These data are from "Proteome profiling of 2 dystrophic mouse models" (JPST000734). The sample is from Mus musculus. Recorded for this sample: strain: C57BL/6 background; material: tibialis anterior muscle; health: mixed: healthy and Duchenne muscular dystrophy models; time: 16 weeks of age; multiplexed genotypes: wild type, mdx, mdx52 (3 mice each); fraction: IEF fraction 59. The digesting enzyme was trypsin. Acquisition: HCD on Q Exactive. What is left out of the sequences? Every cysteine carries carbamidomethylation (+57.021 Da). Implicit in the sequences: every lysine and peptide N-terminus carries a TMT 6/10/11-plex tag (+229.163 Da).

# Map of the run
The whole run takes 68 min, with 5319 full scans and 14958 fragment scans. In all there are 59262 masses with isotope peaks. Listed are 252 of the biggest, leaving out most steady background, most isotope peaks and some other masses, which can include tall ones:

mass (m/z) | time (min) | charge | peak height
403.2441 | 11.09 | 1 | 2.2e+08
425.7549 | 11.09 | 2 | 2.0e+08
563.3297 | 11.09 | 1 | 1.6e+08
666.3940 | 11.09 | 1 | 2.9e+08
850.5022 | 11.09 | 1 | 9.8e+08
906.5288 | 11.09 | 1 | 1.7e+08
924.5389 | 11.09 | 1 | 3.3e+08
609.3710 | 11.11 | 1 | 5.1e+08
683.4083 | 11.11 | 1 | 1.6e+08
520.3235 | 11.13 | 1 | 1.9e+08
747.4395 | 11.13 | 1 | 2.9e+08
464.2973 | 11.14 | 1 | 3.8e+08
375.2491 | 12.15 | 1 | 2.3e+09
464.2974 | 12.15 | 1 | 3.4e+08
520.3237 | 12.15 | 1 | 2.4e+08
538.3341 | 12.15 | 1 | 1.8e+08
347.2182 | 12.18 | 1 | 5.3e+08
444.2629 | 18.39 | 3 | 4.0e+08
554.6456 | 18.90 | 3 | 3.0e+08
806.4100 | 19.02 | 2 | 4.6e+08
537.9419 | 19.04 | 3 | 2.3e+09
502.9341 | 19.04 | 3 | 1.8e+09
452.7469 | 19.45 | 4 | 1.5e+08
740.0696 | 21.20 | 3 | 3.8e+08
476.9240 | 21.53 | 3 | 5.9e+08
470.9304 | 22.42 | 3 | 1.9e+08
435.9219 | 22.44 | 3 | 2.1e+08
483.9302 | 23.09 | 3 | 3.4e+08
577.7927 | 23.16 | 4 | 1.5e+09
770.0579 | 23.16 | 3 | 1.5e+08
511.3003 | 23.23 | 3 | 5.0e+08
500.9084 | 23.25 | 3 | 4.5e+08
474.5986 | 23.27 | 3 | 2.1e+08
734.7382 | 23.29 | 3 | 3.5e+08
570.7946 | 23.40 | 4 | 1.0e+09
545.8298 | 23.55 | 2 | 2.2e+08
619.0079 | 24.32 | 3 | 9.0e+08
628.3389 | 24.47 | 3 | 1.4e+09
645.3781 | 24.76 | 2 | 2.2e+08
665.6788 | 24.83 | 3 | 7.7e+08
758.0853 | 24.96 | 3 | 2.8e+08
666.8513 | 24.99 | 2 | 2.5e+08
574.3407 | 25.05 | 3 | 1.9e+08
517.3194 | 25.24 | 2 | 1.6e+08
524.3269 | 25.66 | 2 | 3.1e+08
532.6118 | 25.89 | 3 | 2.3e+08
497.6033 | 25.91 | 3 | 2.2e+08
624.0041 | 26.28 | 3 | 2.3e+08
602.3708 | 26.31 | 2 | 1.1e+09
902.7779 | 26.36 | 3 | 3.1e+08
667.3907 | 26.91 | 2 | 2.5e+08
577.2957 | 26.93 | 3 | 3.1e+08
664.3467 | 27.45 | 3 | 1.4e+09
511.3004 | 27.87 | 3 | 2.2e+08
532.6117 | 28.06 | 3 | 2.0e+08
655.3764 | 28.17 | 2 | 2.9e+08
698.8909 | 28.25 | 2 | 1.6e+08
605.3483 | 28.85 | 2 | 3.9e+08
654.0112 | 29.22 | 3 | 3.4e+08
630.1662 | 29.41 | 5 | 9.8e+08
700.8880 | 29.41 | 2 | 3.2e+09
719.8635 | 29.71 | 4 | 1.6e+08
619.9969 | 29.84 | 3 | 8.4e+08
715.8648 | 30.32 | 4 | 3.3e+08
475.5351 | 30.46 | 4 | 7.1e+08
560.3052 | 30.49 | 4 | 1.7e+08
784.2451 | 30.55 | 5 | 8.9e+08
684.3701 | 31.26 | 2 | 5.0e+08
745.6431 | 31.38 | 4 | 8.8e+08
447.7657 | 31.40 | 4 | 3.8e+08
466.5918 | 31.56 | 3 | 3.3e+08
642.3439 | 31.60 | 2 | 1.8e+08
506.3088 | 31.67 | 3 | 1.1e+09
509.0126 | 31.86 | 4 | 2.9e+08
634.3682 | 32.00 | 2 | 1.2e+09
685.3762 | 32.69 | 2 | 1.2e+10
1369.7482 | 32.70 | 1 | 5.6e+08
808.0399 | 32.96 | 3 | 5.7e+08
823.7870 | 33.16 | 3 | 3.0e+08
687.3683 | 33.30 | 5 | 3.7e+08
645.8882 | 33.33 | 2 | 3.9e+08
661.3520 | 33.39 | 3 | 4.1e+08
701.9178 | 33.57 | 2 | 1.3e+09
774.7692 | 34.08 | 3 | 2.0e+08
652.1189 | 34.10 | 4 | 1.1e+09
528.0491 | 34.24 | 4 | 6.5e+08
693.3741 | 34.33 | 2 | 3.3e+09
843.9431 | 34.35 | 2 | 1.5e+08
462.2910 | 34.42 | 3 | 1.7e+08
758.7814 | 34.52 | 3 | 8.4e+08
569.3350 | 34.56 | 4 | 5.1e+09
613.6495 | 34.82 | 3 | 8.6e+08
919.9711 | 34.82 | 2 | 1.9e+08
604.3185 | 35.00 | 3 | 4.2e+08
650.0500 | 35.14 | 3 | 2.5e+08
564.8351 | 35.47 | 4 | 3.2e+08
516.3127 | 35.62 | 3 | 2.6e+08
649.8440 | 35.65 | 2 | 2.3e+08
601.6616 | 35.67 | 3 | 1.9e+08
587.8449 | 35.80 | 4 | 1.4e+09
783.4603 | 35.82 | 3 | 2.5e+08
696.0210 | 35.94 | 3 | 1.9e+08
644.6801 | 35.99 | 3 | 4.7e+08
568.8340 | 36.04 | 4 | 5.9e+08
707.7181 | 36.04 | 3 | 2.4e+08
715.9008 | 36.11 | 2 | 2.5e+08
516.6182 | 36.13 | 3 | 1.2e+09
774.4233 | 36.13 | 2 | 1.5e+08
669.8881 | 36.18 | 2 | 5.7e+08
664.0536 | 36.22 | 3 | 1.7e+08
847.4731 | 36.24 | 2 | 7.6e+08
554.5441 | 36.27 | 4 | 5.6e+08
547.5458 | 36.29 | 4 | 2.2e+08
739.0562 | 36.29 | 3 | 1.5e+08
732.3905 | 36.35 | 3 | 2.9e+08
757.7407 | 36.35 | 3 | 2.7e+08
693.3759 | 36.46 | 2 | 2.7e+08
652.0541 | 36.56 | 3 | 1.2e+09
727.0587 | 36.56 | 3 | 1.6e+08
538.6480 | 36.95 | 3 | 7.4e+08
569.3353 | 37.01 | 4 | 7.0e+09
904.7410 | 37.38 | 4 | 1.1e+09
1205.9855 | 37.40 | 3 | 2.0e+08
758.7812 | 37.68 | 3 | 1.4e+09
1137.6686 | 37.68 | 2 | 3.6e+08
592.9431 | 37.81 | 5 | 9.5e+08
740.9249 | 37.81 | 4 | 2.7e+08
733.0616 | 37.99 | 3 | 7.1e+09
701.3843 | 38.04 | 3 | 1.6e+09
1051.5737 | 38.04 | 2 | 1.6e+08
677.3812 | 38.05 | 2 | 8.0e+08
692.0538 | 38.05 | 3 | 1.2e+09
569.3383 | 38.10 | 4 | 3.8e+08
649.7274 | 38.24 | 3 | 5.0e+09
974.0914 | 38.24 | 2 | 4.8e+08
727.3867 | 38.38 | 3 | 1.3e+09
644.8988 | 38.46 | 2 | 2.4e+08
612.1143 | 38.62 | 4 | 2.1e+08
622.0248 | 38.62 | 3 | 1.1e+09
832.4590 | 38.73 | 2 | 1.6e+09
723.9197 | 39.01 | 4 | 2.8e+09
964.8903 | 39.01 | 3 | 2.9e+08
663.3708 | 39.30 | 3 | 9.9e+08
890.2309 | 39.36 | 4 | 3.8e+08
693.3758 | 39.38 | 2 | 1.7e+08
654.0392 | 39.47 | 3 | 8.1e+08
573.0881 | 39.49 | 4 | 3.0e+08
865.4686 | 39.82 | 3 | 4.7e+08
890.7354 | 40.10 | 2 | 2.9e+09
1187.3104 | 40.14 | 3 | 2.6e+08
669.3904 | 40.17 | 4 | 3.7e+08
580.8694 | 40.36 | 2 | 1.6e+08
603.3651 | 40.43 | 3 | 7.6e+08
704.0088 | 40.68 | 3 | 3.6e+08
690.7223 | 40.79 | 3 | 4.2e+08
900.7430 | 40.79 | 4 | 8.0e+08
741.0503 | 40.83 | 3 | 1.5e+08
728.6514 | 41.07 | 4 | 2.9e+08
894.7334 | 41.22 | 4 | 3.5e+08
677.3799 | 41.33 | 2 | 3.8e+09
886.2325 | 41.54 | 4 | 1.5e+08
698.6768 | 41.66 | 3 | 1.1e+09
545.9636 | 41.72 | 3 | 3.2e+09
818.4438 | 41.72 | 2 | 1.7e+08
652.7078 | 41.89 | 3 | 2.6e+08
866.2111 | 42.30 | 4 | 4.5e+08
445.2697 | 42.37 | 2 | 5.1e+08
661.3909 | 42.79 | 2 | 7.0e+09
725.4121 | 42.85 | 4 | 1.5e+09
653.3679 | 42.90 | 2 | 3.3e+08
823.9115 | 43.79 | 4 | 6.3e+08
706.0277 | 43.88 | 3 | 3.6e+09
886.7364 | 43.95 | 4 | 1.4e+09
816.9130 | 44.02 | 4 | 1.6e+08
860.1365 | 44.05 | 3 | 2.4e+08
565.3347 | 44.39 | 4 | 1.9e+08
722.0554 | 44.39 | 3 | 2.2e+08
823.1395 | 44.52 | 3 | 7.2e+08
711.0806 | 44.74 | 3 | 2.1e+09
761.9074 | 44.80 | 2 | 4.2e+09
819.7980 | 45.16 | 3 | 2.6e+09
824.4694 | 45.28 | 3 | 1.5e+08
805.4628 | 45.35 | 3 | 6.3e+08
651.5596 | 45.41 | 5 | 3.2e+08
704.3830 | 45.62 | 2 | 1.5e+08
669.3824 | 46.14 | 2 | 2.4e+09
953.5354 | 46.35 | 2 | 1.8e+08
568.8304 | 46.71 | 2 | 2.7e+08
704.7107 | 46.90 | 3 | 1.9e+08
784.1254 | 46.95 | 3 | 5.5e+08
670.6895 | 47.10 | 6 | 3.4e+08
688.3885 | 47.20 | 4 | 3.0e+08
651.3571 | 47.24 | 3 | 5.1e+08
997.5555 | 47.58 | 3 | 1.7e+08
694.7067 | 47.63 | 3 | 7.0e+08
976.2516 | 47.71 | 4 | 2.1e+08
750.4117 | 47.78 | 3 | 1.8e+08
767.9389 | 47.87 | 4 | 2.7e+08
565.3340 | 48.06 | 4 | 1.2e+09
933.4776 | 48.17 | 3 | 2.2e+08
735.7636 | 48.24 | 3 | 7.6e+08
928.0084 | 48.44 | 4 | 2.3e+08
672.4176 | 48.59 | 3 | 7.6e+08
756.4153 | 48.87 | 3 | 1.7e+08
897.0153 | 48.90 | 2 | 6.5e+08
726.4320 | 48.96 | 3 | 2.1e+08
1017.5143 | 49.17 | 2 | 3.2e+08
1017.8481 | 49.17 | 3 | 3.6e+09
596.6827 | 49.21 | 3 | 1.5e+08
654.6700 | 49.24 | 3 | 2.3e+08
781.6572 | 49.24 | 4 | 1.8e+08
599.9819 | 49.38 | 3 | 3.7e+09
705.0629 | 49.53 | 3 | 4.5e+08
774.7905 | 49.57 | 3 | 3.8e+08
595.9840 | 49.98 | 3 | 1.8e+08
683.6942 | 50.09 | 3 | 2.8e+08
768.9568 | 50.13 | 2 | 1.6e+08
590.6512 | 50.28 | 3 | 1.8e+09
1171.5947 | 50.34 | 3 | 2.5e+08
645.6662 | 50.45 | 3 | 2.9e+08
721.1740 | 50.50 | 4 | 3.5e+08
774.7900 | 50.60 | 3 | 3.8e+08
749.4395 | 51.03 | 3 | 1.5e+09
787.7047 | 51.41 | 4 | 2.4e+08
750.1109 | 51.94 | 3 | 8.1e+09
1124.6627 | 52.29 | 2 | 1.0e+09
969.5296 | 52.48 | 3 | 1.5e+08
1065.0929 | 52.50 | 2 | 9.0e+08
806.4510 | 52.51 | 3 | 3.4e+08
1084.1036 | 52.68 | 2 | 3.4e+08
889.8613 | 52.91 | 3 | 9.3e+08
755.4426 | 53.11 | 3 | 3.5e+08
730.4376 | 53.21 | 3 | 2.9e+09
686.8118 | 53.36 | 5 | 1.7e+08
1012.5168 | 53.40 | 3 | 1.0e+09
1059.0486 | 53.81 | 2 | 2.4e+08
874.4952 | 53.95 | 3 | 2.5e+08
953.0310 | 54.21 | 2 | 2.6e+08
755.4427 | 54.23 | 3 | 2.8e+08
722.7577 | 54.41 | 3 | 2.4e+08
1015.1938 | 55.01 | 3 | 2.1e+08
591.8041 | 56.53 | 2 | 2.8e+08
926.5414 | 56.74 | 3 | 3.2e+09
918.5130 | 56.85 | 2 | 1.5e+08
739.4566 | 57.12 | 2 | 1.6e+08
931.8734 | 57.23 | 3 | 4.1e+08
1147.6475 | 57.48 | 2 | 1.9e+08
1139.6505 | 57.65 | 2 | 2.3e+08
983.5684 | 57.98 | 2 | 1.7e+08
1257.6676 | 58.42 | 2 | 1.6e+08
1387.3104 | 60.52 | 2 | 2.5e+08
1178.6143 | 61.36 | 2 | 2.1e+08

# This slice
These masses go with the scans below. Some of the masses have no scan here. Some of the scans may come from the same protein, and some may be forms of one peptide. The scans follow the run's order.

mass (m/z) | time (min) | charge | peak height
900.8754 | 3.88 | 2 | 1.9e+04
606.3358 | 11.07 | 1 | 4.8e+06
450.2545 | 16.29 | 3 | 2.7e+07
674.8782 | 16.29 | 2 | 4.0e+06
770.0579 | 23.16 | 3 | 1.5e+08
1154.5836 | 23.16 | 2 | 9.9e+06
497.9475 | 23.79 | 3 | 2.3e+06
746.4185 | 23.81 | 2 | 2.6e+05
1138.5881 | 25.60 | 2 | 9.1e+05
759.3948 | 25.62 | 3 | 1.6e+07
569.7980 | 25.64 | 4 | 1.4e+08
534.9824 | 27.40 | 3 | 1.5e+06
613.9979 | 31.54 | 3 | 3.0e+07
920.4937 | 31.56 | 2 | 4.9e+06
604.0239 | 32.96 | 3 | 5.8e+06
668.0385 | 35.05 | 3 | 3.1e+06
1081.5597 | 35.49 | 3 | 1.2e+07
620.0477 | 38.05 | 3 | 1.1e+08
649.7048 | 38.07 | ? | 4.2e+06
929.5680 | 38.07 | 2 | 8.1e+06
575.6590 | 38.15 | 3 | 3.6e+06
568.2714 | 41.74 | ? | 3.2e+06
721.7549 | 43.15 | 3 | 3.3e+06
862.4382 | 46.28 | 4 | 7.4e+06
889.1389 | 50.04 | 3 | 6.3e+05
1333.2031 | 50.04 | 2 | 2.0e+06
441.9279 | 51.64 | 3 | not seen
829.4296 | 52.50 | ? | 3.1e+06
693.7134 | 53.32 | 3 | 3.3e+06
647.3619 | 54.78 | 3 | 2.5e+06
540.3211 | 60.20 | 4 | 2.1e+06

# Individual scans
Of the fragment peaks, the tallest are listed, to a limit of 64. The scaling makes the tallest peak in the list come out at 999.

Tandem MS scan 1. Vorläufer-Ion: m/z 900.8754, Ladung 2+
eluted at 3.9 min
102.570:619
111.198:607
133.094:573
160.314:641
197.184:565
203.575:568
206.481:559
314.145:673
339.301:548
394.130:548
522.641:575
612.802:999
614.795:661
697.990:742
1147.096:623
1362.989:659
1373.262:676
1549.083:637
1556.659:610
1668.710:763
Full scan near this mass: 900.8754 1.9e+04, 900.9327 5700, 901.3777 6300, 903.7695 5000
Sequence: not identified

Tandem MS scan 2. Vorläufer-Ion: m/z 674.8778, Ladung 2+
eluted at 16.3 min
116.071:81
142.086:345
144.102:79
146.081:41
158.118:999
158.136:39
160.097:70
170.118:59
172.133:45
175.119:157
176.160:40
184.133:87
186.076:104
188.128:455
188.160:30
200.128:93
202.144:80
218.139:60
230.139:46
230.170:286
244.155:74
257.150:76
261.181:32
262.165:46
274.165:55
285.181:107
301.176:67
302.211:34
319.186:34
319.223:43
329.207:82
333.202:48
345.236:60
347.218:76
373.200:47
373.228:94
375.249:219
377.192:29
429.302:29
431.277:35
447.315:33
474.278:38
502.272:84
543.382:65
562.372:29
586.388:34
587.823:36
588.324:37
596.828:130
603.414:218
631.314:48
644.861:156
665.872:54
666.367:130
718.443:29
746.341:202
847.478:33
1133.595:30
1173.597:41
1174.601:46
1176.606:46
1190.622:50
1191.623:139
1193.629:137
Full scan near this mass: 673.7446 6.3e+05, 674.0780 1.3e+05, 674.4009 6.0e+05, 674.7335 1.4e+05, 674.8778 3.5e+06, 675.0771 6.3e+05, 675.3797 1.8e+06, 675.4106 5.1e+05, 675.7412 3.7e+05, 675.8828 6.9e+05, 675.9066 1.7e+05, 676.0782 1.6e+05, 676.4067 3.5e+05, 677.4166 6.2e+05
Sequence: E(+14.02)EEDAKR
Confidence: 0.85
Could also be: other 0.15
Protein: Troponin T, fast skeletal muscle (Tnnt3, Q9QZ47)
What each peak is:
  175.12 y1
  603.41 y3
  718.44 y4
  847.48 y5
  373.23 b1
  502.27 b2
  631.31 b3
  746.34 b4
  587.82 b6^2
  586.39 y3-NH3
  345.24 a1
  474.28 a2
  665.87 precursor-H2O^2
  666.37 precursor-NH3^2
  230.17 tag ion
  588.32 b6^2 iso1

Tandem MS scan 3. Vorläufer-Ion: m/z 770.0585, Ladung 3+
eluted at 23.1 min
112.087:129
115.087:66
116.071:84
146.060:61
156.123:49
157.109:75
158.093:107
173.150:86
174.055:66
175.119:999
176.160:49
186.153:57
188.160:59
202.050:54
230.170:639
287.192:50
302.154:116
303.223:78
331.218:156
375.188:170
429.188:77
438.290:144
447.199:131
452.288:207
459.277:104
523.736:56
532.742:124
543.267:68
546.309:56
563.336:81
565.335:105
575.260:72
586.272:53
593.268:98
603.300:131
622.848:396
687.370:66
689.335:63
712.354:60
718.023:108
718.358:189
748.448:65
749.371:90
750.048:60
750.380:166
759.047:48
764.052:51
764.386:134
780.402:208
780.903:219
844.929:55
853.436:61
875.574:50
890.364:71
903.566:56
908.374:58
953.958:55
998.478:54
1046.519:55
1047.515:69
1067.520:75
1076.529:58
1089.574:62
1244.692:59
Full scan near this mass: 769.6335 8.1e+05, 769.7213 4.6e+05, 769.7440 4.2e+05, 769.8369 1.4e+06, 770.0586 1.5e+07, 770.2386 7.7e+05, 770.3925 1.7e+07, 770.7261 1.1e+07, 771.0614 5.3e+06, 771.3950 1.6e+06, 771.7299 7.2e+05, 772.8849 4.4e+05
Sequence: TQSKPEDEADEW(+31.99)ARR
Confidence: 0.75
Could also be: other 0.25
Protein: LIM domain-binding protein 3 (Ldb3, Q9JKS4), if the peptide is right
What each peak is:
  175.12 y1
  749.37 y5
  375.19 y5^2
  532.74 y8^2
  331.22 b1
  459.28 b2
  546.31 b3
  903.57 b4
  452.29 b4^2
  565.34 b6^2
  1244.69 b7
  622.85 b7^2
  687.37 b8^2
  780.40 b10^2
  844.93 b11^2
  953.96 b12^2
  1067.52 b14^2
  157.11 y1-H2O
  158.09 y1-NH3
  603.30 y4-NH3
  302.15 y4-NH3^2
  523.74 y8-H2O^2
  303.22 a1
  875.57 a4
  764.05 precursor-H2O^3
  764.39 precursor-NH3^3
  575.26 internal EW(+31.99)AR
  112.09 immonium R-NH3
  230.17 tag ion
  780.90 b10^2 iso1

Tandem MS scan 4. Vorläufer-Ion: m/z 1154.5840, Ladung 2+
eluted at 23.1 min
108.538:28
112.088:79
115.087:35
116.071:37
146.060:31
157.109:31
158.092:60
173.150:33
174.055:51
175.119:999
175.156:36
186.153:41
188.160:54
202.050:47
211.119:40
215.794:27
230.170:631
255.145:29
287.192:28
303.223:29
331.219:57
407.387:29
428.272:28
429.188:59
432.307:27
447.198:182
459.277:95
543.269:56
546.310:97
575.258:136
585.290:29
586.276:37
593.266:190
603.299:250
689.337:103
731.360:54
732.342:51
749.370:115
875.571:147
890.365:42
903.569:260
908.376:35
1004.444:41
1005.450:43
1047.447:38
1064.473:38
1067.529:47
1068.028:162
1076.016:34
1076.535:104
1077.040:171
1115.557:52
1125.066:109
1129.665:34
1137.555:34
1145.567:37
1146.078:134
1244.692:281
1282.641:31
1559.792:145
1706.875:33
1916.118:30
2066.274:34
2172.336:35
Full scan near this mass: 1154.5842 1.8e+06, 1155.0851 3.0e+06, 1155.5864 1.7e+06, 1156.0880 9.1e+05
Sequence: TQSKPEDEADEW(+31.99)ARR
Confidence: 0.75
Could also be: other 0.25
Protein: LIM domain-binding protein 3 (Ldb3, Q9JKS4), if the peptide is right
What each peak is:
  175.12 y1
  749.37 y5
  1064.47 y8
  331.22 b1
  459.28 b2
  546.31 b3
  903.57 b4
  1129.67 b6
  1244.69 b7
  1559.79 b10
  1067.53 b14^2
  157.11 y1-H2O
  158.09 y1-NH3
  603.30 y4-NH3
  731.36 y5-H2O
  732.34 y5-NH3
  1047.45 y8-NH3
  303.22 a1
  875.57 a4
  1146.08 precursor-NH3^2
  575.26 internal EW(+31.99)AR
  112.09 immonium R-NH3
  230.17 tag ion

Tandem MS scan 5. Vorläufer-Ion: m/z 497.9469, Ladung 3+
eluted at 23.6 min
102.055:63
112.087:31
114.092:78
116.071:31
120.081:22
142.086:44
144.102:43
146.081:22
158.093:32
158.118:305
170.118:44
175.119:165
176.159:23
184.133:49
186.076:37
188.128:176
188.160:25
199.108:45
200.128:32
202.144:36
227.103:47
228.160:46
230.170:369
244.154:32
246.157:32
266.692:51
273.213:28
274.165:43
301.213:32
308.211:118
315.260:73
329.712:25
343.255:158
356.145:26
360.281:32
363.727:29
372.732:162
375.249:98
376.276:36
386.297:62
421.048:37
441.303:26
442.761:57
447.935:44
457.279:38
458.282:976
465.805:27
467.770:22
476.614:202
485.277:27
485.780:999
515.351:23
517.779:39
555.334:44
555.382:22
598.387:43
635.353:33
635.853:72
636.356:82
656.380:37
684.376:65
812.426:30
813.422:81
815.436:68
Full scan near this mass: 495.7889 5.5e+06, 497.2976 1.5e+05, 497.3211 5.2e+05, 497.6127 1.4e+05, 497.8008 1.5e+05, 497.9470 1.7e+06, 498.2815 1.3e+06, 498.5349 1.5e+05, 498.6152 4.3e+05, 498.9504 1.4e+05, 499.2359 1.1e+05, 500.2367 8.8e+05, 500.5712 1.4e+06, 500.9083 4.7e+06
Sequence: LDPEEM(+15.99)KR
Confidence: 0.99
Protein: Mitochondrial import receptor subunit TOM5 homolog (Tomm5, B1AXP6)
What each peak is:
  175.12 y1
  266.69 y2^2
  517.78 y6^2
  343.26 b1
  458.28 b2
  555.33 b3
  684.38 b4
  813.42 b5
  158.09 y1-NH3
  515.35 y2-NH3
  485.78 y6-CH4SO^2
  315.26 a1
  656.38 a4
  476.61 precursor-CH4SO^3
  356.15 internal PEE
  102.06 immonium E
  112.09 immonium R-NH3
  230.17 tag ion

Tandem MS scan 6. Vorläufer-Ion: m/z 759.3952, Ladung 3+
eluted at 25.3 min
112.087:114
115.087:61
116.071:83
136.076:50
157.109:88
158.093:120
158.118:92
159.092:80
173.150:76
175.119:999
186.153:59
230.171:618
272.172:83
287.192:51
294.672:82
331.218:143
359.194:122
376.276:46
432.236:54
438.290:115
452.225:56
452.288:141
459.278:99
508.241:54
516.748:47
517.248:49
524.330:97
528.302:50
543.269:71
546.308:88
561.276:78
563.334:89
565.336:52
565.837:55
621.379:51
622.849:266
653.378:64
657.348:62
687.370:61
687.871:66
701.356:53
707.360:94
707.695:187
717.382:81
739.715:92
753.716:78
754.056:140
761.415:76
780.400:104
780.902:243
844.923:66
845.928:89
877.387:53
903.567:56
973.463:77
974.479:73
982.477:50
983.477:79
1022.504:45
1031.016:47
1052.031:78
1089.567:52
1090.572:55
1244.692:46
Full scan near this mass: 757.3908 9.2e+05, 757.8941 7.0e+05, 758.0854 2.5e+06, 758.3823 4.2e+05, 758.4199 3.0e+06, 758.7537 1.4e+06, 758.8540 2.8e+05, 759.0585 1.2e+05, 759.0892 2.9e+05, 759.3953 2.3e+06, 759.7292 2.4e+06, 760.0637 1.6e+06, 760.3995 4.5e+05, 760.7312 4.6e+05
Sequence: TQSKPEDEADEWARR
Confidence: 0.99
Protein: LIM domain-binding protein 3 (Ldb3, Q9JKS4)
What each peak is:
  175.12 y1
  294.67 y4^2
  717.38 y5
  359.19 y5^2
  452.23 y7^2
  516.75 y8^2
  331.22 b1
  459.28 b2
  546.31 b3
  903.57 b4
  452.29 b4^2
  565.34 b6^2
  1244.69 b7
  622.85 b7^2
  687.37 b8^2
  780.40 b10^2
  844.92 b11^2
  157.11 y1-H2O
  158.09 y1-NH3
  528.30 b3-H2O
  753.72 precursor-NH3^3
  543.27 internal EWAR
  112.09 immonium R-NH3
  159.09 immonium W
  230.17 tag ion
  517.25 y8^2 iso1
  565.84 b6^2 iso1
  687.87 b8^2 iso1
  754.06 precursor-NH3^3 iso1

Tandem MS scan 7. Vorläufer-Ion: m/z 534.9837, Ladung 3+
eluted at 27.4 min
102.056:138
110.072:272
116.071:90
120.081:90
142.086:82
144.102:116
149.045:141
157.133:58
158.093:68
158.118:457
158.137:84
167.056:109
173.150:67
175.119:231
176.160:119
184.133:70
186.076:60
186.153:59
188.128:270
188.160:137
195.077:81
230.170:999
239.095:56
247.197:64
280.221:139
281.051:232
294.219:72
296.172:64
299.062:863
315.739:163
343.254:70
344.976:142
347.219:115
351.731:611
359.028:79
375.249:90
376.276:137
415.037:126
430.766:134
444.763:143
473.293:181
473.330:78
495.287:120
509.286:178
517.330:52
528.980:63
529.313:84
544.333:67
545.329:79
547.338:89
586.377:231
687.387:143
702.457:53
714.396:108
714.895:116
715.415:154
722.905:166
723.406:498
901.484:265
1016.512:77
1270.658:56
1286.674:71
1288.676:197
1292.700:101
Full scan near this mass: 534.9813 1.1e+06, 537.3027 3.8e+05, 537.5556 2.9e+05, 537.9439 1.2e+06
Sequence: KDGEEID(-18.01)K
Confidence: 0.90
Protein: Myosin-binding protein C, slow-type (Mybpc1, Q6P6L5)
What each peak is:
  376.28 y1
  473.29 y2
  586.38 y3
  715.42 y4
  901.48 y6
  1016.51 y7
  294.22 b1^2
  702.46 b2
  351.73 b2^2
  444.76 b4^2
  509.29 b5^2
  528.98 precursor-H2O^3
  102.06 immonium E
  230.17 tag ion
  529.31 precursor-H2O^3 iso1

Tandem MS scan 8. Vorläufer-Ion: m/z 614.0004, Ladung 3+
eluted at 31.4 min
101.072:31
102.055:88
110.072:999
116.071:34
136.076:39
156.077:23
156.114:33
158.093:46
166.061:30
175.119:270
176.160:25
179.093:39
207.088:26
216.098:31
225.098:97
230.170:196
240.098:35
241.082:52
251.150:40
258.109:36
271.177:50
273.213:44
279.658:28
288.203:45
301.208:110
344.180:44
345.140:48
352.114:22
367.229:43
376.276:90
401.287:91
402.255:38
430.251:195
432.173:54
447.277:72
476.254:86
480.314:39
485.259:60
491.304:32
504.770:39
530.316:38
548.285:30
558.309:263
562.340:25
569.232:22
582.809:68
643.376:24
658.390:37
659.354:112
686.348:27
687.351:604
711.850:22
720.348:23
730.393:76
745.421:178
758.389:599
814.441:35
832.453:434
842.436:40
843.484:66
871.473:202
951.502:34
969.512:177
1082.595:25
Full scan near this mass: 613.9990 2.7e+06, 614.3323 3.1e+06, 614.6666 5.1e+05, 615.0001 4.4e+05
Sequence: AEQEAIHSSQEIIR
Confidence: 0.99
Protein: Xin actin-binding repeat-containing protein 2 (Xirp2, Q4U4S6)
What each peak is:
  175.12 y1
  288.20 y2
  401.29 y3
  658.39 y5
  745.42 y6
  832.45 y7
  969.51 y8
  485.26 y8^2
  1082.60 y9
  301.21 b1
  430.25 b2
  558.31 b3
  687.35 b4
  758.39 b5
  871.47 b6
  504.77 b7^2
  548.29 b8^2
  720.35 b11^2
  158.09 y1-NH3
  271.18 y2-NH3
  814.44 y7-H2O
  951.50 y8-H2O
  476.25 y8-H2O^2
  273.21 a1
  402.26 a2
  530.32 a3
  659.35 a4
  730.39 a5
  207.09 internal HS-H2O
  216.10 internal SQ
  225.10 internal HS
  240.10 internal EQ-H2O
  251.15 internal IH
  258.11 internal EQ
  345.14 internal SQE
  432.17 internal SSQE
  101.07 immonium Q
  102.06 immonium E
  110.07 immonium H
  230.17 tag ion

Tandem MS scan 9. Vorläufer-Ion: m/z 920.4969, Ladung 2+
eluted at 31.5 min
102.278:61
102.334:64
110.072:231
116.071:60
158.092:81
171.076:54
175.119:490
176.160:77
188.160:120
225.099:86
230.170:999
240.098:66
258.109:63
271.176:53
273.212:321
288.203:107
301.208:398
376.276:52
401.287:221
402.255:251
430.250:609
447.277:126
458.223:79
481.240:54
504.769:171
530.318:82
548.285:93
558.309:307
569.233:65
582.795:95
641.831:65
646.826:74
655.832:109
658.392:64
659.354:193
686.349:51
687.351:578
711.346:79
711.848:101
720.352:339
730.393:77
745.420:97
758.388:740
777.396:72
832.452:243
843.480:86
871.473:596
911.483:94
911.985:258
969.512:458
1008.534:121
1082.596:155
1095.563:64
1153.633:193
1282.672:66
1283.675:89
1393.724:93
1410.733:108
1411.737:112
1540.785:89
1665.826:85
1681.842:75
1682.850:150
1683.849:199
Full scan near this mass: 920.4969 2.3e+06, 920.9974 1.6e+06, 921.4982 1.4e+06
Same neutral mass as scan 8, at another charge and at about the same time. Shared peaks include that scan's y1, y2, y3, y5, y6, y7, y8 and y9.
Sequence: AEQEAIHSSQEIIR
Confidence: 0.99
Protein: Xin actin-binding repeat-containing protein 2 (Xirp2, Q4U4S6)
What each peak is:
  175.12 y1
  288.20 y2
  401.29 y3
  658.39 y5
  745.42 y6
  832.45 y7
  969.51 y8
  1082.60 y9
  1153.63 y10
  1282.67 y11
  1410.73 y12
  301.21 b1
  430.25 b2
  558.31 b3
  687.35 b4
  758.39 b5
  871.47 b6
  1008.53 b7
  504.77 b7^2
  1095.56 b8
  548.29 b8^2
  655.83 b10^2
  720.35 b11^2
  158.09 y1-NH3
  271.18 y2-NH3
  582.80 b9-H2O^2
  646.83 b10-H2O^2
  711.35 b11-H2O^2
  273.21 a1
  402.26 a2
  530.32 a3
  659.35 a4
  730.39 a5
  843.48 a6
  911.48 precursor-H2O^2
  911.99 precursor-NH3^2
  225.10 internal HS
  240.10 internal EQ-H2O
  258.11 internal EQ
  458.22 internal SQEI
  110.07 immonium H
  230.17 tag ion
  711.85 b11-H2O^2 iso1
  1283.68 y11 iso1
  1411.74 y12 iso1

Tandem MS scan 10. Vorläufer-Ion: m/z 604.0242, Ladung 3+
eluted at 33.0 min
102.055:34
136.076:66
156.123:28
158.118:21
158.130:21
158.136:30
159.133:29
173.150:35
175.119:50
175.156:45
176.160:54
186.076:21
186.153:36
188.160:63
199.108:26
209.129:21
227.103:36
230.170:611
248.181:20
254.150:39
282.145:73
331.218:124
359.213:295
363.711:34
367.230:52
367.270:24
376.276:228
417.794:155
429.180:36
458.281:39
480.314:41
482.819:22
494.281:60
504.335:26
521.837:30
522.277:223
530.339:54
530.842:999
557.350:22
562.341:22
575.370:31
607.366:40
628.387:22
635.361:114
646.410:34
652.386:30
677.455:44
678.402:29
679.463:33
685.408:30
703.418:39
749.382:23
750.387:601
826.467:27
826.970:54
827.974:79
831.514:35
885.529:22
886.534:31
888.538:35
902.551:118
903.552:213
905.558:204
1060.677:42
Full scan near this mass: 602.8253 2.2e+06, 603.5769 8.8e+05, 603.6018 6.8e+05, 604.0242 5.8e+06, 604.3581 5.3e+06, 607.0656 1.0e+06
Sequence: EYIDPETKK
Confidence: 0.99
Protein: Casein kinase I isoform gamma-2 (Csnk1g2, Q8BVP5) (or a close relative)
What each peak is:
  376.28 y1
  367.27 y2^2
  417.79 y3^2
  1060.68 y5
  530.84 y5^2
  359.21 b1
  522.28 b2
  635.36 b3
  750.39 b4
  521.84 y5-H2O^2
  331.22 a1
  494.28 a2
  607.37 a3
  199.11 internal PE-CO
  227.10 internal PE
  685.41 internal PETK
  102.06 immonium E
  136.08 immonium Y
  230.17 tag ion

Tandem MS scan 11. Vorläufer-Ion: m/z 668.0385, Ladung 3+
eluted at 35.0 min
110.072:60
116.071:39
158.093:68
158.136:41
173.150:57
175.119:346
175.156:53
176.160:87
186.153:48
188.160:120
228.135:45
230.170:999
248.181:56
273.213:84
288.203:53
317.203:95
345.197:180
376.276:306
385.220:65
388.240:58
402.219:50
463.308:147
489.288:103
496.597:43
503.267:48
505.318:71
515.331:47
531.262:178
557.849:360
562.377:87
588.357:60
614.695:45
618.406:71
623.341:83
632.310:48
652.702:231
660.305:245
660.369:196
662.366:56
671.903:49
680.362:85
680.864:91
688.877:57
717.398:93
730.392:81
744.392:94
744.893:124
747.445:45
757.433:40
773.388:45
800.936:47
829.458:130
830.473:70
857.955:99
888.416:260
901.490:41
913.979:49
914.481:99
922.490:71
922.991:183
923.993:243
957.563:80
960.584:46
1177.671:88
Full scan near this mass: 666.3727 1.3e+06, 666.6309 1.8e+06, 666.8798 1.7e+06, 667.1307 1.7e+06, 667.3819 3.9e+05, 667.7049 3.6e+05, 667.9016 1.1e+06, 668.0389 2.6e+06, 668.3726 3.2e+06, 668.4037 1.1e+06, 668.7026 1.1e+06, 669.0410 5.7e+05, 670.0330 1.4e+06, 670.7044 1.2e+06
Sequence: DGEEIDKNQINIR
Confidence: 0.99
Protein: Myosin-binding protein C, slow-type (Mybpc1, Q6P6L5)
What each peak is:
  175.12 y1
  288.20 y2
  515.33 y4
  757.43 y6
  557.85 y7^2
  671.90 y9^2
  829.46 y12^2
  345.20 b1
  402.22 b2
  531.26 b3
  660.31 b4
  773.39 b5
  888.42 b6
  623.34 b7^2
  680.36 b8^2
  744.39 b9^2
  800.94 b10^2
  857.96 b11^2
  158.09 y1-NH3
  385.22 y3-NH3
  317.20 a1
  503.27 a3
  632.31 a4
  662.37 precursor-NH3^3
  230.17 tag ion
  680.86 b8^2 iso1
  744.89 b9^2 iso1
Likely co-fragmented peptide: SATVELEK/2 at m/z 667.90, with y1 376.28, b2 388.24, b3 489.29, y2 505.32, b4 588.36, y3 618.41, b5 717.40, y4 747.45

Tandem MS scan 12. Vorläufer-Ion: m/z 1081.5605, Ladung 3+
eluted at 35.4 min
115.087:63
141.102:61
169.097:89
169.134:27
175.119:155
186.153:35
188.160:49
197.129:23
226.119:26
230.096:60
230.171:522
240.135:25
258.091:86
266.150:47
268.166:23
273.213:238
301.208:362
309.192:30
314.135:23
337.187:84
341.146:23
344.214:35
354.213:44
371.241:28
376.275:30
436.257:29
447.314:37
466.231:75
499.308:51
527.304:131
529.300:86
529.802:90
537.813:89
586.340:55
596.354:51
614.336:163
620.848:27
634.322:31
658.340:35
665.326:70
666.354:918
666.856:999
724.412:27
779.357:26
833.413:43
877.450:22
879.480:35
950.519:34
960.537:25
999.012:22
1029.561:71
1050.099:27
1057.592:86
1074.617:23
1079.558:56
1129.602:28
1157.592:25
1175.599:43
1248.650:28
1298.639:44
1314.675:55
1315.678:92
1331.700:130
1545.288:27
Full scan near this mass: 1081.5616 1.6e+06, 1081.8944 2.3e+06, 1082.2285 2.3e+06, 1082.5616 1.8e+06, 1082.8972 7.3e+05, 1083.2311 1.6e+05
Sequence: APESPPAAEPAPAVGPAGDPCPPRQPQPVR
Confidence: 0.90
Protein: Polymerase (RNA) II (DNA directed) polypeptide M (Polr2m, A0A3B2WBC6)
What each peak is:
  175.12 y1
  371.24 y3
  596.35 y5
  724.41 y6
  1074.62 y9
  537.81 y9^2
  1331.70 y11
  666.35 y11^2
  301.21 b1
  527.30 b3
  614.34 b4
  879.48 b7
  950.52 b8
  1079.56 b9
  354.21 y3-NH3
  960.54 y8-NH3
  1057.59 y9-NH3
  529.30 y9-NH3^2
  1314.68 y11-NH3
  273.21 a1
  586.34 a4
  141.10 internal PA-CO
  169.10 internal PA
  169.13 internal PV-CO
  197.13 internal PV
  226.12 internal QP
  230.10 internal PC-CO
  240.14 internal PAA
  258.09 internal PC
  266.15 internal PPA
  268.17 internal PAV
  314.14 internal PES
  337.19 internal PPAA
  341.15 internal PAGD
  436.26 internal PAPAV
  466.23 internal PPAAE
  230.17 tag ion
  529.80 y9-NH3^2 iso1
  666.86 y11^2 iso1

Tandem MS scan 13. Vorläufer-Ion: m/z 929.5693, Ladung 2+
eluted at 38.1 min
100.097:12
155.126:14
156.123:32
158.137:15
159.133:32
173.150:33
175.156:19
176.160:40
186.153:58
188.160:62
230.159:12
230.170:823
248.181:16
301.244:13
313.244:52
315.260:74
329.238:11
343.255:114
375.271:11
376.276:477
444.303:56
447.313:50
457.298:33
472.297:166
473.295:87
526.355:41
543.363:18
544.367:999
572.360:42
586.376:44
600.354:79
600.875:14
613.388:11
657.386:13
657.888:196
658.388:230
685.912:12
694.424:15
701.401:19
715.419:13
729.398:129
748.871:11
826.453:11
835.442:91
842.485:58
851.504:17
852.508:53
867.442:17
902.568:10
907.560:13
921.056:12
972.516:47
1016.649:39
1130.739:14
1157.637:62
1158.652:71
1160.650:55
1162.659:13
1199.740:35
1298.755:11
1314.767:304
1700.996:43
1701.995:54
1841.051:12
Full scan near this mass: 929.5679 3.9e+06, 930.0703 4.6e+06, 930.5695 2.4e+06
Sequence: LEQELKDPAK
Confidence: 0.99
Protein: DCN1-like protein 2 (Dcun1d2, Q8BZJ7)
What each peak is:
  376.28 y1
  447.31 y2
  544.37 y3
  1016.65 y5
  343.26 b1
  472.30 b2
  600.35 b3
  729.40 b4
  842.49 b5
  1199.74 b6
  1314.77 b7
  657.89 b7^2
  526.36 y3-H2O
  315.26 a1
  444.30 a2
  572.36 a3
  701.40 a4
  921.06 precursor-NH3^2
  473.30 internal KD
  586.38 internal LKD
  715.42 internal ELKD
  230.17 tag ion
  658.39 b7^2 iso1

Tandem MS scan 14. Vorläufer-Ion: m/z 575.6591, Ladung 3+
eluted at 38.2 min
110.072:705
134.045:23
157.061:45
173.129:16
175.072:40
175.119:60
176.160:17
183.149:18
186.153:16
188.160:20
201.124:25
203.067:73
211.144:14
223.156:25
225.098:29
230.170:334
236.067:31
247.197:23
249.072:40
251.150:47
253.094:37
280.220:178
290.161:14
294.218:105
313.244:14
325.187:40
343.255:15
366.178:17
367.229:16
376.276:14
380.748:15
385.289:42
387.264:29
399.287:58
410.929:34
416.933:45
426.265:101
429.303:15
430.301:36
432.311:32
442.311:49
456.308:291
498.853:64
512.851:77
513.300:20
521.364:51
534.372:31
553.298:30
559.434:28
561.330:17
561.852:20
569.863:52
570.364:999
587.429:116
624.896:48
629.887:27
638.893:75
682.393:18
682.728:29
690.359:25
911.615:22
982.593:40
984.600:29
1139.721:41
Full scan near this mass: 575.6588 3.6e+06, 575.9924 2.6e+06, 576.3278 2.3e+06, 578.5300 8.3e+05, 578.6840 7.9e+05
Sequence: KPLNIDHLSDD
Confidence: 0.99
Protein: Troponin T, fast skeletal muscle (Tnnt3, Q9QZ47)
What each peak is:
  134.05 y1
  249.07 y2
  587.43 b1
  294.22 b1^2
  399.29 b3^2
  911.62 b4
  456.31 b4^2
  512.85 b5^2
  1139.72 b6
  570.36 b6^2
  638.89 b7^2
  561.85 b6-NH3^2
  629.89 b7-H2O^2
  559.43 a1
  173.13 internal LS-CO
  175.07 internal SD-CO
  183.15 internal PL-CO
  201.12 internal LS
  203.07 internal SD
  211.14 internal PL
  223.16 internal HL-CO
  225.10 internal DH-CO
  251.15 internal HL
  253.09 internal DH
  325.19 internal PLN
  366.18 internal IDH
  553.30 internal PLNID
  690.36 internal PLNIDH
  110.07 immonium H
  230.17 tag ion

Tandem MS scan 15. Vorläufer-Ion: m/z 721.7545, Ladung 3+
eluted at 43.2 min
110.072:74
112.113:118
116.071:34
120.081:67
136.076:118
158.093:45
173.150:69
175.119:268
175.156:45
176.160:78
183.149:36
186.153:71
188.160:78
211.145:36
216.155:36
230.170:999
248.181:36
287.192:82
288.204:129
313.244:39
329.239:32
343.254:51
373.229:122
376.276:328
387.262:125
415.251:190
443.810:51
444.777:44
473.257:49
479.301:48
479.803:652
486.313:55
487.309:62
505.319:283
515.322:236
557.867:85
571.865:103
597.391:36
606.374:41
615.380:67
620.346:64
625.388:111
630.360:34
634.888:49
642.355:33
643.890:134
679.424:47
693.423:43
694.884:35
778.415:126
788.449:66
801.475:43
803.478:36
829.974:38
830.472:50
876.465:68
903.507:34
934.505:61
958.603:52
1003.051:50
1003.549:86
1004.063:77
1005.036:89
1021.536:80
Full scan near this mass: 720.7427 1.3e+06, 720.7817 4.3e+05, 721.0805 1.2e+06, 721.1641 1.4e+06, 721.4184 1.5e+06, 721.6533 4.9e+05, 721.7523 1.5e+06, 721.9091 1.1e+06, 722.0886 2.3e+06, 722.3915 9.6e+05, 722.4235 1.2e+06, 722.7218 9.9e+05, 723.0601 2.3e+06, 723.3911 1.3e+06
Sequence: E(+14.02)IKDAISGVGTDEK
Confidence: 0.90
Protein: Annexin A6 (Anxa6, P14824)
What each peak is:
  376.28 y1
  505.32 y2
  620.35 y3
  778.42 y5
  934.51 y7
  1021.54 y8
  373.23 b1
  486.31 b2
  958.60 b4
  479.80 b4^2
  515.32 b5^2
  571.87 b6^2
  615.38 b7^2
  643.89 b8^2
  693.42 b9^2
  829.97 b12^2
  487.31 y2-H2O
  830.47 y12-H2O^2
  606.37 b7-H2O^2
  634.89 b8-H2O^2
  230.17 tag ion

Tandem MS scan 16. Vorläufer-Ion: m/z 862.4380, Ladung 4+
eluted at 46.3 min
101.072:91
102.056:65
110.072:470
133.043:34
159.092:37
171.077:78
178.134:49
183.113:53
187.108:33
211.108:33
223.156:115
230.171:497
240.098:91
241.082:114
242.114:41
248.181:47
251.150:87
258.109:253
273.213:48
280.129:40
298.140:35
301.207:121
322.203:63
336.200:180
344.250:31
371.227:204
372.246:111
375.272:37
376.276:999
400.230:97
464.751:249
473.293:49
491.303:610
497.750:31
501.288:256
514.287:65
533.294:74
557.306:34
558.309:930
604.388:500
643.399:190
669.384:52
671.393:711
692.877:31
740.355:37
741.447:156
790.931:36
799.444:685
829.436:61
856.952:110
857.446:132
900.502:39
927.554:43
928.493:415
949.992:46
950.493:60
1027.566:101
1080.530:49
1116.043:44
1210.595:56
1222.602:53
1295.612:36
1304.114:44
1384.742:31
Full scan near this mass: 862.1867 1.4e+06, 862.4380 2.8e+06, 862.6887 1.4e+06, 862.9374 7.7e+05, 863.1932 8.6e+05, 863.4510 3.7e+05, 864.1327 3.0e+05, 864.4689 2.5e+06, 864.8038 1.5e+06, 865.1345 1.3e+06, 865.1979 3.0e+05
Sequence: AAEGIQEVSTACTWN(+0.98)GRPCSLSVHIDK picked at isotope +1
Confidence: 0.90
Protein: Alpha-1-syntrophin (Snta1, Q61234)
What each peak is:
  376.28 y1
  491.30 y2
  604.39 y3
  741.45 y4
  371.23 y4^2
  927.55 y6
  1384.74 y10
  692.88 y10^2
  514.29 y11^3
  533.29 y12^3
  856.95 y13^2
  949.99 y14^2
  1080.53 y16^2
  1116.04 y17^2
  301.21 b1
  372.25 b2
  501.29 b3
  558.31 b4
  671.39 b5
  928.49 b7
  1027.57 b8
  790.93 y12-NH3^2
  273.21 a1
  344.25 a2
  473.29 a3
  643.40 a5
  900.50 a7
  187.11 internal VS
  223.16 internal HI-CO
  240.10 internal QE-H2O
  251.15 internal HI
  258.11 internal QE
  101.07 immonium Q
  102.06 immonium E
  110.07 immonium H
  133.04 immonium C(cam)
  159.09 immonium W
  230.17 tag ion
  950.49 y14^2 iso1

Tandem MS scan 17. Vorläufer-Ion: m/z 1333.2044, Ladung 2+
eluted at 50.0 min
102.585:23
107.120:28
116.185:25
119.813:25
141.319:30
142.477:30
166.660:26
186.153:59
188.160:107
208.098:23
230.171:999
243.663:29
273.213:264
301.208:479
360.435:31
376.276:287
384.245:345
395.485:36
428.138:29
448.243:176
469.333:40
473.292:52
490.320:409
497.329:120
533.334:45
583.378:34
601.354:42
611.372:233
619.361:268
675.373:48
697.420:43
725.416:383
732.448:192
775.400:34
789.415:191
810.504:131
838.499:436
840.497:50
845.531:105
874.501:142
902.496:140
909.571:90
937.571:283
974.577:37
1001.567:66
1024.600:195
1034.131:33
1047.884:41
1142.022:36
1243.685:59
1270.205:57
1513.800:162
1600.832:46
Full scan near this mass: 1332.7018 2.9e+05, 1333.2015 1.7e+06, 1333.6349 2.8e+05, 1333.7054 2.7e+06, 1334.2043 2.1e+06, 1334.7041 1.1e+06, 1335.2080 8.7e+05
Sequence: AM(+15.99)LNNLVSPSSGQM(+15.99)ELLENK
Confidence: 0.99
Protein: Protein HTATIP2 (Htatip2, Q9Z2G9)
What each peak is:
  376.28 y1
  490.32 y2
  619.36 y3
  732.45 y4
  845.53 y5
  974.58 y6
  301.21 b1
  448.24 b2
  675.37 b4
  789.42 b5
  902.50 b6
  1001.57 b7
  473.29 y2-NH3
  601.35 y3-H2O
  1513.80 y12-CH4SO
  1600.83 y13-CH4SO
  384.25 b2-CH4SO
  497.33 b3-CH4SO
  611.37 b4-CH4SO
  725.42 b5-CH4SO
  838.50 b6-CH4SO
  937.57 b7-CH4SO
  1024.60 b8-CH4SO
  273.21 a1
  533.33 a3
  874.50 a6
  230.17 tag ion

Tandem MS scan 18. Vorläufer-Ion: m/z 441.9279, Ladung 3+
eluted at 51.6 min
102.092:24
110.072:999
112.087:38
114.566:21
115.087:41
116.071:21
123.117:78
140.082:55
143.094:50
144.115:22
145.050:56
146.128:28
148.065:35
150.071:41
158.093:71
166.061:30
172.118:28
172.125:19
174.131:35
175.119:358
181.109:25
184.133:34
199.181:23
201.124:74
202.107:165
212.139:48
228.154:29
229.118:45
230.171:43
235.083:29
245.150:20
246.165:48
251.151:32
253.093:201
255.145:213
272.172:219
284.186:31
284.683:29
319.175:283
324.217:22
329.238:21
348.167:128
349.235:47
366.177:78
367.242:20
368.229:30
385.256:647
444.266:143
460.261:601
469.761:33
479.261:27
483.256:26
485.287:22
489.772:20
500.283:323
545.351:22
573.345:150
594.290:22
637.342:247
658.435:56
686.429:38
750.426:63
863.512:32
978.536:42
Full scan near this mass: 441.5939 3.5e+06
Sequence: ETLIGIYER picked at isotope +1
Confidence: 0.55
Could also be: other 0.45
Protein: IQ motif and SEC7 domain-containing protein 1 (Iqsec1, Q8R0S2), if the peptide is right
What each peak is:
  175.12 y1
  637.34 y5
  319.18 y5^2
  750.43 y6
  863.51 y7
  460.26 b2
  573.35 b3
  686.43 b4
  158.09 y1-NH3
  545.35 a3
  658.44 a4
  112.09 immonium R-NH3
  230.17 tag ion

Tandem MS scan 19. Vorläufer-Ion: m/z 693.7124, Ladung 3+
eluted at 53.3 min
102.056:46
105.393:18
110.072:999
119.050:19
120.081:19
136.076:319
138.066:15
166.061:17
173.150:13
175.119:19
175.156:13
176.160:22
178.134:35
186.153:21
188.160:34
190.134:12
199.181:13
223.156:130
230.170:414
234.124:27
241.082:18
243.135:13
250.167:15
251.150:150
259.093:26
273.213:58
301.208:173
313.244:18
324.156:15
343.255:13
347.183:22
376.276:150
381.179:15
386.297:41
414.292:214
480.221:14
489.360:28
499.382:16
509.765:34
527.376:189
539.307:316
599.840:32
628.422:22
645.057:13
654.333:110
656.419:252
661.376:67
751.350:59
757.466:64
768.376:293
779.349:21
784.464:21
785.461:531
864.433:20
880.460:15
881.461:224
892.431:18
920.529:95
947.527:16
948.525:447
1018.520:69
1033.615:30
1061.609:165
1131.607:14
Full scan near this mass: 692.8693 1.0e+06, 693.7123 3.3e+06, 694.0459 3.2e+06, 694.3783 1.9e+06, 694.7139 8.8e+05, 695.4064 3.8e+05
Sequence: AIIEEYLHLNDM(+31.99)K
Confidence: 0.90
Protein: Eukaryotic translation initiation factor 4 gamma 1 (Eif4g1, Q6NZJ6)
What each peak is:
  376.28 y1
  539.31 y2
  654.33 y3
  768.38 y4
  881.46 y5
  1018.52 y6
  509.77 y6^2
  1131.61 y7
  301.21 b1
  414.29 b2
  527.38 b3
  656.42 b4
  785.46 b5
  948.53 b6
  1061.61 b7
  599.84 b8^2
  751.35 y4-NH3
  864.43 y5-NH3
  273.21 a1
  386.30 a2
  499.38 a3
  628.42 a4
  757.47 a5
  920.53 a6
  1033.62 a7
  223.16 internal LH-CO
  241.08 internal EE-H2O
  243.14 internal IE
  251.15 internal LH
  259.09 internal EE
  480.22 internal HLND
  102.06 immonium E
  110.07 immonium H
  136.08 immonium Y
  230.17 tag ion

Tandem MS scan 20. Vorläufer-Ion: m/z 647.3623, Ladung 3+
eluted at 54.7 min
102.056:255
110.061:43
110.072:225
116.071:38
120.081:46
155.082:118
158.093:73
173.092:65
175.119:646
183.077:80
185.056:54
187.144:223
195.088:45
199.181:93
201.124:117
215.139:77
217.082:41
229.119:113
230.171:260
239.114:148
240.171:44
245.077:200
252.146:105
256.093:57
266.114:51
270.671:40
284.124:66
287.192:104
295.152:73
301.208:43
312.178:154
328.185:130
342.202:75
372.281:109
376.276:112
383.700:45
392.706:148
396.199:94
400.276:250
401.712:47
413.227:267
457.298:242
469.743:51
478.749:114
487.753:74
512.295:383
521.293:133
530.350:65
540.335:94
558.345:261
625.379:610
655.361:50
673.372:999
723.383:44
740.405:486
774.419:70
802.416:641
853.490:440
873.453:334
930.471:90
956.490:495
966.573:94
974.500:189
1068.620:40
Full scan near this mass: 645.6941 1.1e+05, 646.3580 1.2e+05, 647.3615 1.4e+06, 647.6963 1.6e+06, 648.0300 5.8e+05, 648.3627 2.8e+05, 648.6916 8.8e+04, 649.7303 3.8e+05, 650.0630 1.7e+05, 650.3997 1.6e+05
Sequence: GIGTDEATIIDIVTHR
Confidence: 0.99
Protein: Annexin A6 (Anxa6, P14824)
What each peak is:
  175.12 y1
  312.18 y2
  413.23 y3
  512.30 y4
  625.38 y5
  740.41 y6
  853.49 y7
  966.57 y8
  287.19 b1
  400.28 b2
  457.30 b3
  558.35 b4
  673.37 b5
  802.42 b6
  873.45 b7
  974.50 b8
  158.09 y1-NH3
  295.15 y2-NH3
  396.20 y3-NH3
  723.38 y6-NH3
  540.34 b4-H2O
  655.36 b5-H2O
  956.49 b8-H2O
  372.28 a2
  530.35 a4
  774.42 a6
  155.08 internal AT-H2O
  173.09 internal AT
  187.14 internal TI-CO
  201.12 internal VT
  215.14 internal TI
  217.08 internal TD
  229.12 internal ID
  239.11 internal TH
  245.08 internal DE
  328.19 internal DIV
  342.20 internal IID
  102.06 immonium E
  110.07 immonium H
  230.17 tag ion

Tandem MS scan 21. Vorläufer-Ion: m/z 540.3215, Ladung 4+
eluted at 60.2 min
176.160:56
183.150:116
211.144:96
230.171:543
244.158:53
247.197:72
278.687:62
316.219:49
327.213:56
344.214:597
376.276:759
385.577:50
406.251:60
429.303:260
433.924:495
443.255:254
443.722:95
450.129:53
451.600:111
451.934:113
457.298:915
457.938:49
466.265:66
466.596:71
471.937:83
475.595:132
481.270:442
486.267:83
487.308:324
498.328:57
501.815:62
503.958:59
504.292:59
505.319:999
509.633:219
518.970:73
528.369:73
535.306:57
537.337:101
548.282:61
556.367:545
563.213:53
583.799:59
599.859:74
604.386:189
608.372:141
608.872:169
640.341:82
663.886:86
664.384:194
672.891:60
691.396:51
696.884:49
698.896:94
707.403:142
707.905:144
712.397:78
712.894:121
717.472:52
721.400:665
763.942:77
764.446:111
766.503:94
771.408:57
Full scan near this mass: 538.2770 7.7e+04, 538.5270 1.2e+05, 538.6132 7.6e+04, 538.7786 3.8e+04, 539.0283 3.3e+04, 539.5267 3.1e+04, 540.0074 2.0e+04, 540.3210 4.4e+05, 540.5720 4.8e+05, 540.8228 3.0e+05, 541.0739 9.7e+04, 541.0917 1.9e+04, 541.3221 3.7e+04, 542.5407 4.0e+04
Sequence: NLVPLLLAPENLVEK and a calcium ion in place of two protons (+37.947 Da), position not fixed by the fragments
Confidence: 0.90
Protein: Atlastin-2 (Atl2, Q6PA06)
What each peak is:
  376.28 y1
  505.32 y2
  604.39 y3
  717.47 y4
  548.28 y7^2
  583.80 y8^2
  640.34 y9^2
  696.88 y10^2
  344.21 b1
  457.30 b2
  556.37 b3
  766.50 b5
  487.31 y2-H2O
  244.16 y2-H2O^2
  316.22 a1
  429.30 a2
  528.37 a3
  183.15 internal PL-CO
  211.14 internal PL
  450.13 internal APE(+37.95)N
  230.17 tag ion

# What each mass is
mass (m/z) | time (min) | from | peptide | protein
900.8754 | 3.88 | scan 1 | unassigned | -
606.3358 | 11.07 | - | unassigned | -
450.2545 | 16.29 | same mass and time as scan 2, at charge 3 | E(+14.02)EEDAKR | Tnnt3
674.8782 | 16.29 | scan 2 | E(+14.02)EEDAKR | Tnnt3
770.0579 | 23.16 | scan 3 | TQSKPEDEADEW(+31.99)ARR (uncertain) | Ldb3, if the peptide is right
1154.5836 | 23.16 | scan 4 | TQSKPEDEADEW(+31.99)ARR (uncertain) | Ldb3, if the peptide is right
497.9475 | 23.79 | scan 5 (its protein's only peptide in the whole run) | LDPEEM(+15.99)KR | Tomm5 (rests on one peptide)
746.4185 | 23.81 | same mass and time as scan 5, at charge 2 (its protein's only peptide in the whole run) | LDPEEM(+15.99)KR | Tomm5 (rests on one peptide)
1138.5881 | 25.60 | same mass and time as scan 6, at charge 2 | TQSKPEDEADEWARR | Ldb3
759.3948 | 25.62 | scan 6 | TQSKPEDEADEWARR | Ldb3
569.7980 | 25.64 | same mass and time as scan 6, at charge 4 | TQSKPEDEADEWARR | Ldb3
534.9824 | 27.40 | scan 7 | KDGEEID(-18.01)K | Mybpc1
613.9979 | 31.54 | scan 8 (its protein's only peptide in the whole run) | AEQEAIHSSQEIIR | Xirp2 (rests on one peptide)
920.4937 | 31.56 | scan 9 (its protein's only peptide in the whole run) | AEQEAIHSSQEIIR | Xirp2 (rests on one peptide)
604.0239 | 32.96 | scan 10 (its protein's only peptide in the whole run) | EYIDPETKK | Csnk1g2 (or a close relative) (rests on one peptide)
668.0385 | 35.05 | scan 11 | DGEEIDKNQINIR | Mybpc1
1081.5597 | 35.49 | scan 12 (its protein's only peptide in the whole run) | APESPPAAEPAPAVGPAGDPCPPRQPQPVR | Polr2m (rests on one peptide)
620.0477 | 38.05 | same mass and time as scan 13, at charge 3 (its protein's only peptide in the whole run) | LEQELKDPAK | Dcun1d2 (rests on one peptide)
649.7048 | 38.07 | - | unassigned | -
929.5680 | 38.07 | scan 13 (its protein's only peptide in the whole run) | LEQELKDPAK | Dcun1d2 (rests on one peptide)
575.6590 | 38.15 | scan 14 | KPLNIDHLSDD | Tnnt3
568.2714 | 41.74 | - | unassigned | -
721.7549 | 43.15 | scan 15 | E(+14.02)IKDAISGVGTDEK | Anxa6
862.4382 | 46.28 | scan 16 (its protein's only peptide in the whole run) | AAEGIQEVSTACTWN(+0.98)GRPCSLSVHIDK picked at isotope +1 | Snta1 (rests on one peptide)
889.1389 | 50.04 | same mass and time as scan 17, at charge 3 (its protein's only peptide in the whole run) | AM(+15.99)LNNLVSPSSGQM(+15.99)ELLENK | Htatip2 (rests on one peptide)
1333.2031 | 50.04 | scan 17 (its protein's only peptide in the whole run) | AM(+15.99)LNNLVSPSSGQM(+15.99)ELLENK | Htatip2 (rests on one peptide)
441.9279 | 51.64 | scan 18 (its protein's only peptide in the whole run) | ETLIGIYER picked at isotope +1 (uncertain) | Iqsec1, if the peptide is right (rests on one peptide)
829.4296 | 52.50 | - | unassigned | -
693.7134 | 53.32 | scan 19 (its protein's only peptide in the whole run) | AIIEEYLHLNDM(+31.99)K | Eif4g1 (rests on one peptide)
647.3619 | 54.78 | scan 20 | GIGTDEATIIDIVTHR | Anxa6
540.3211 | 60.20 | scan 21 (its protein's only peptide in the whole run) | NLVPLLLAPENLVEK with a calcium ion in place of two protons (+37.947 Da) (unlocalised) | Atl2 (rests on one peptide)

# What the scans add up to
- Scans 2 and 14: 2 peptides of Troponin T, fast skeletal muscle (Tnnt3, Q9QZ47). These scans cover residues 143-149 and 198-208 of its 272 residues.
- Scans 7 and 11: 2 peptides of Myosin-binding protein C, slow-type (Mybpc1, Q6P6L5). These scans cover residues 858-871 of its 1124 residues.
- Scans 15 and 20: 2 peptides of Annexin A6 (Anxa6, P14824). These scans cover residues 100-113 and 378-393 of its 673 residues.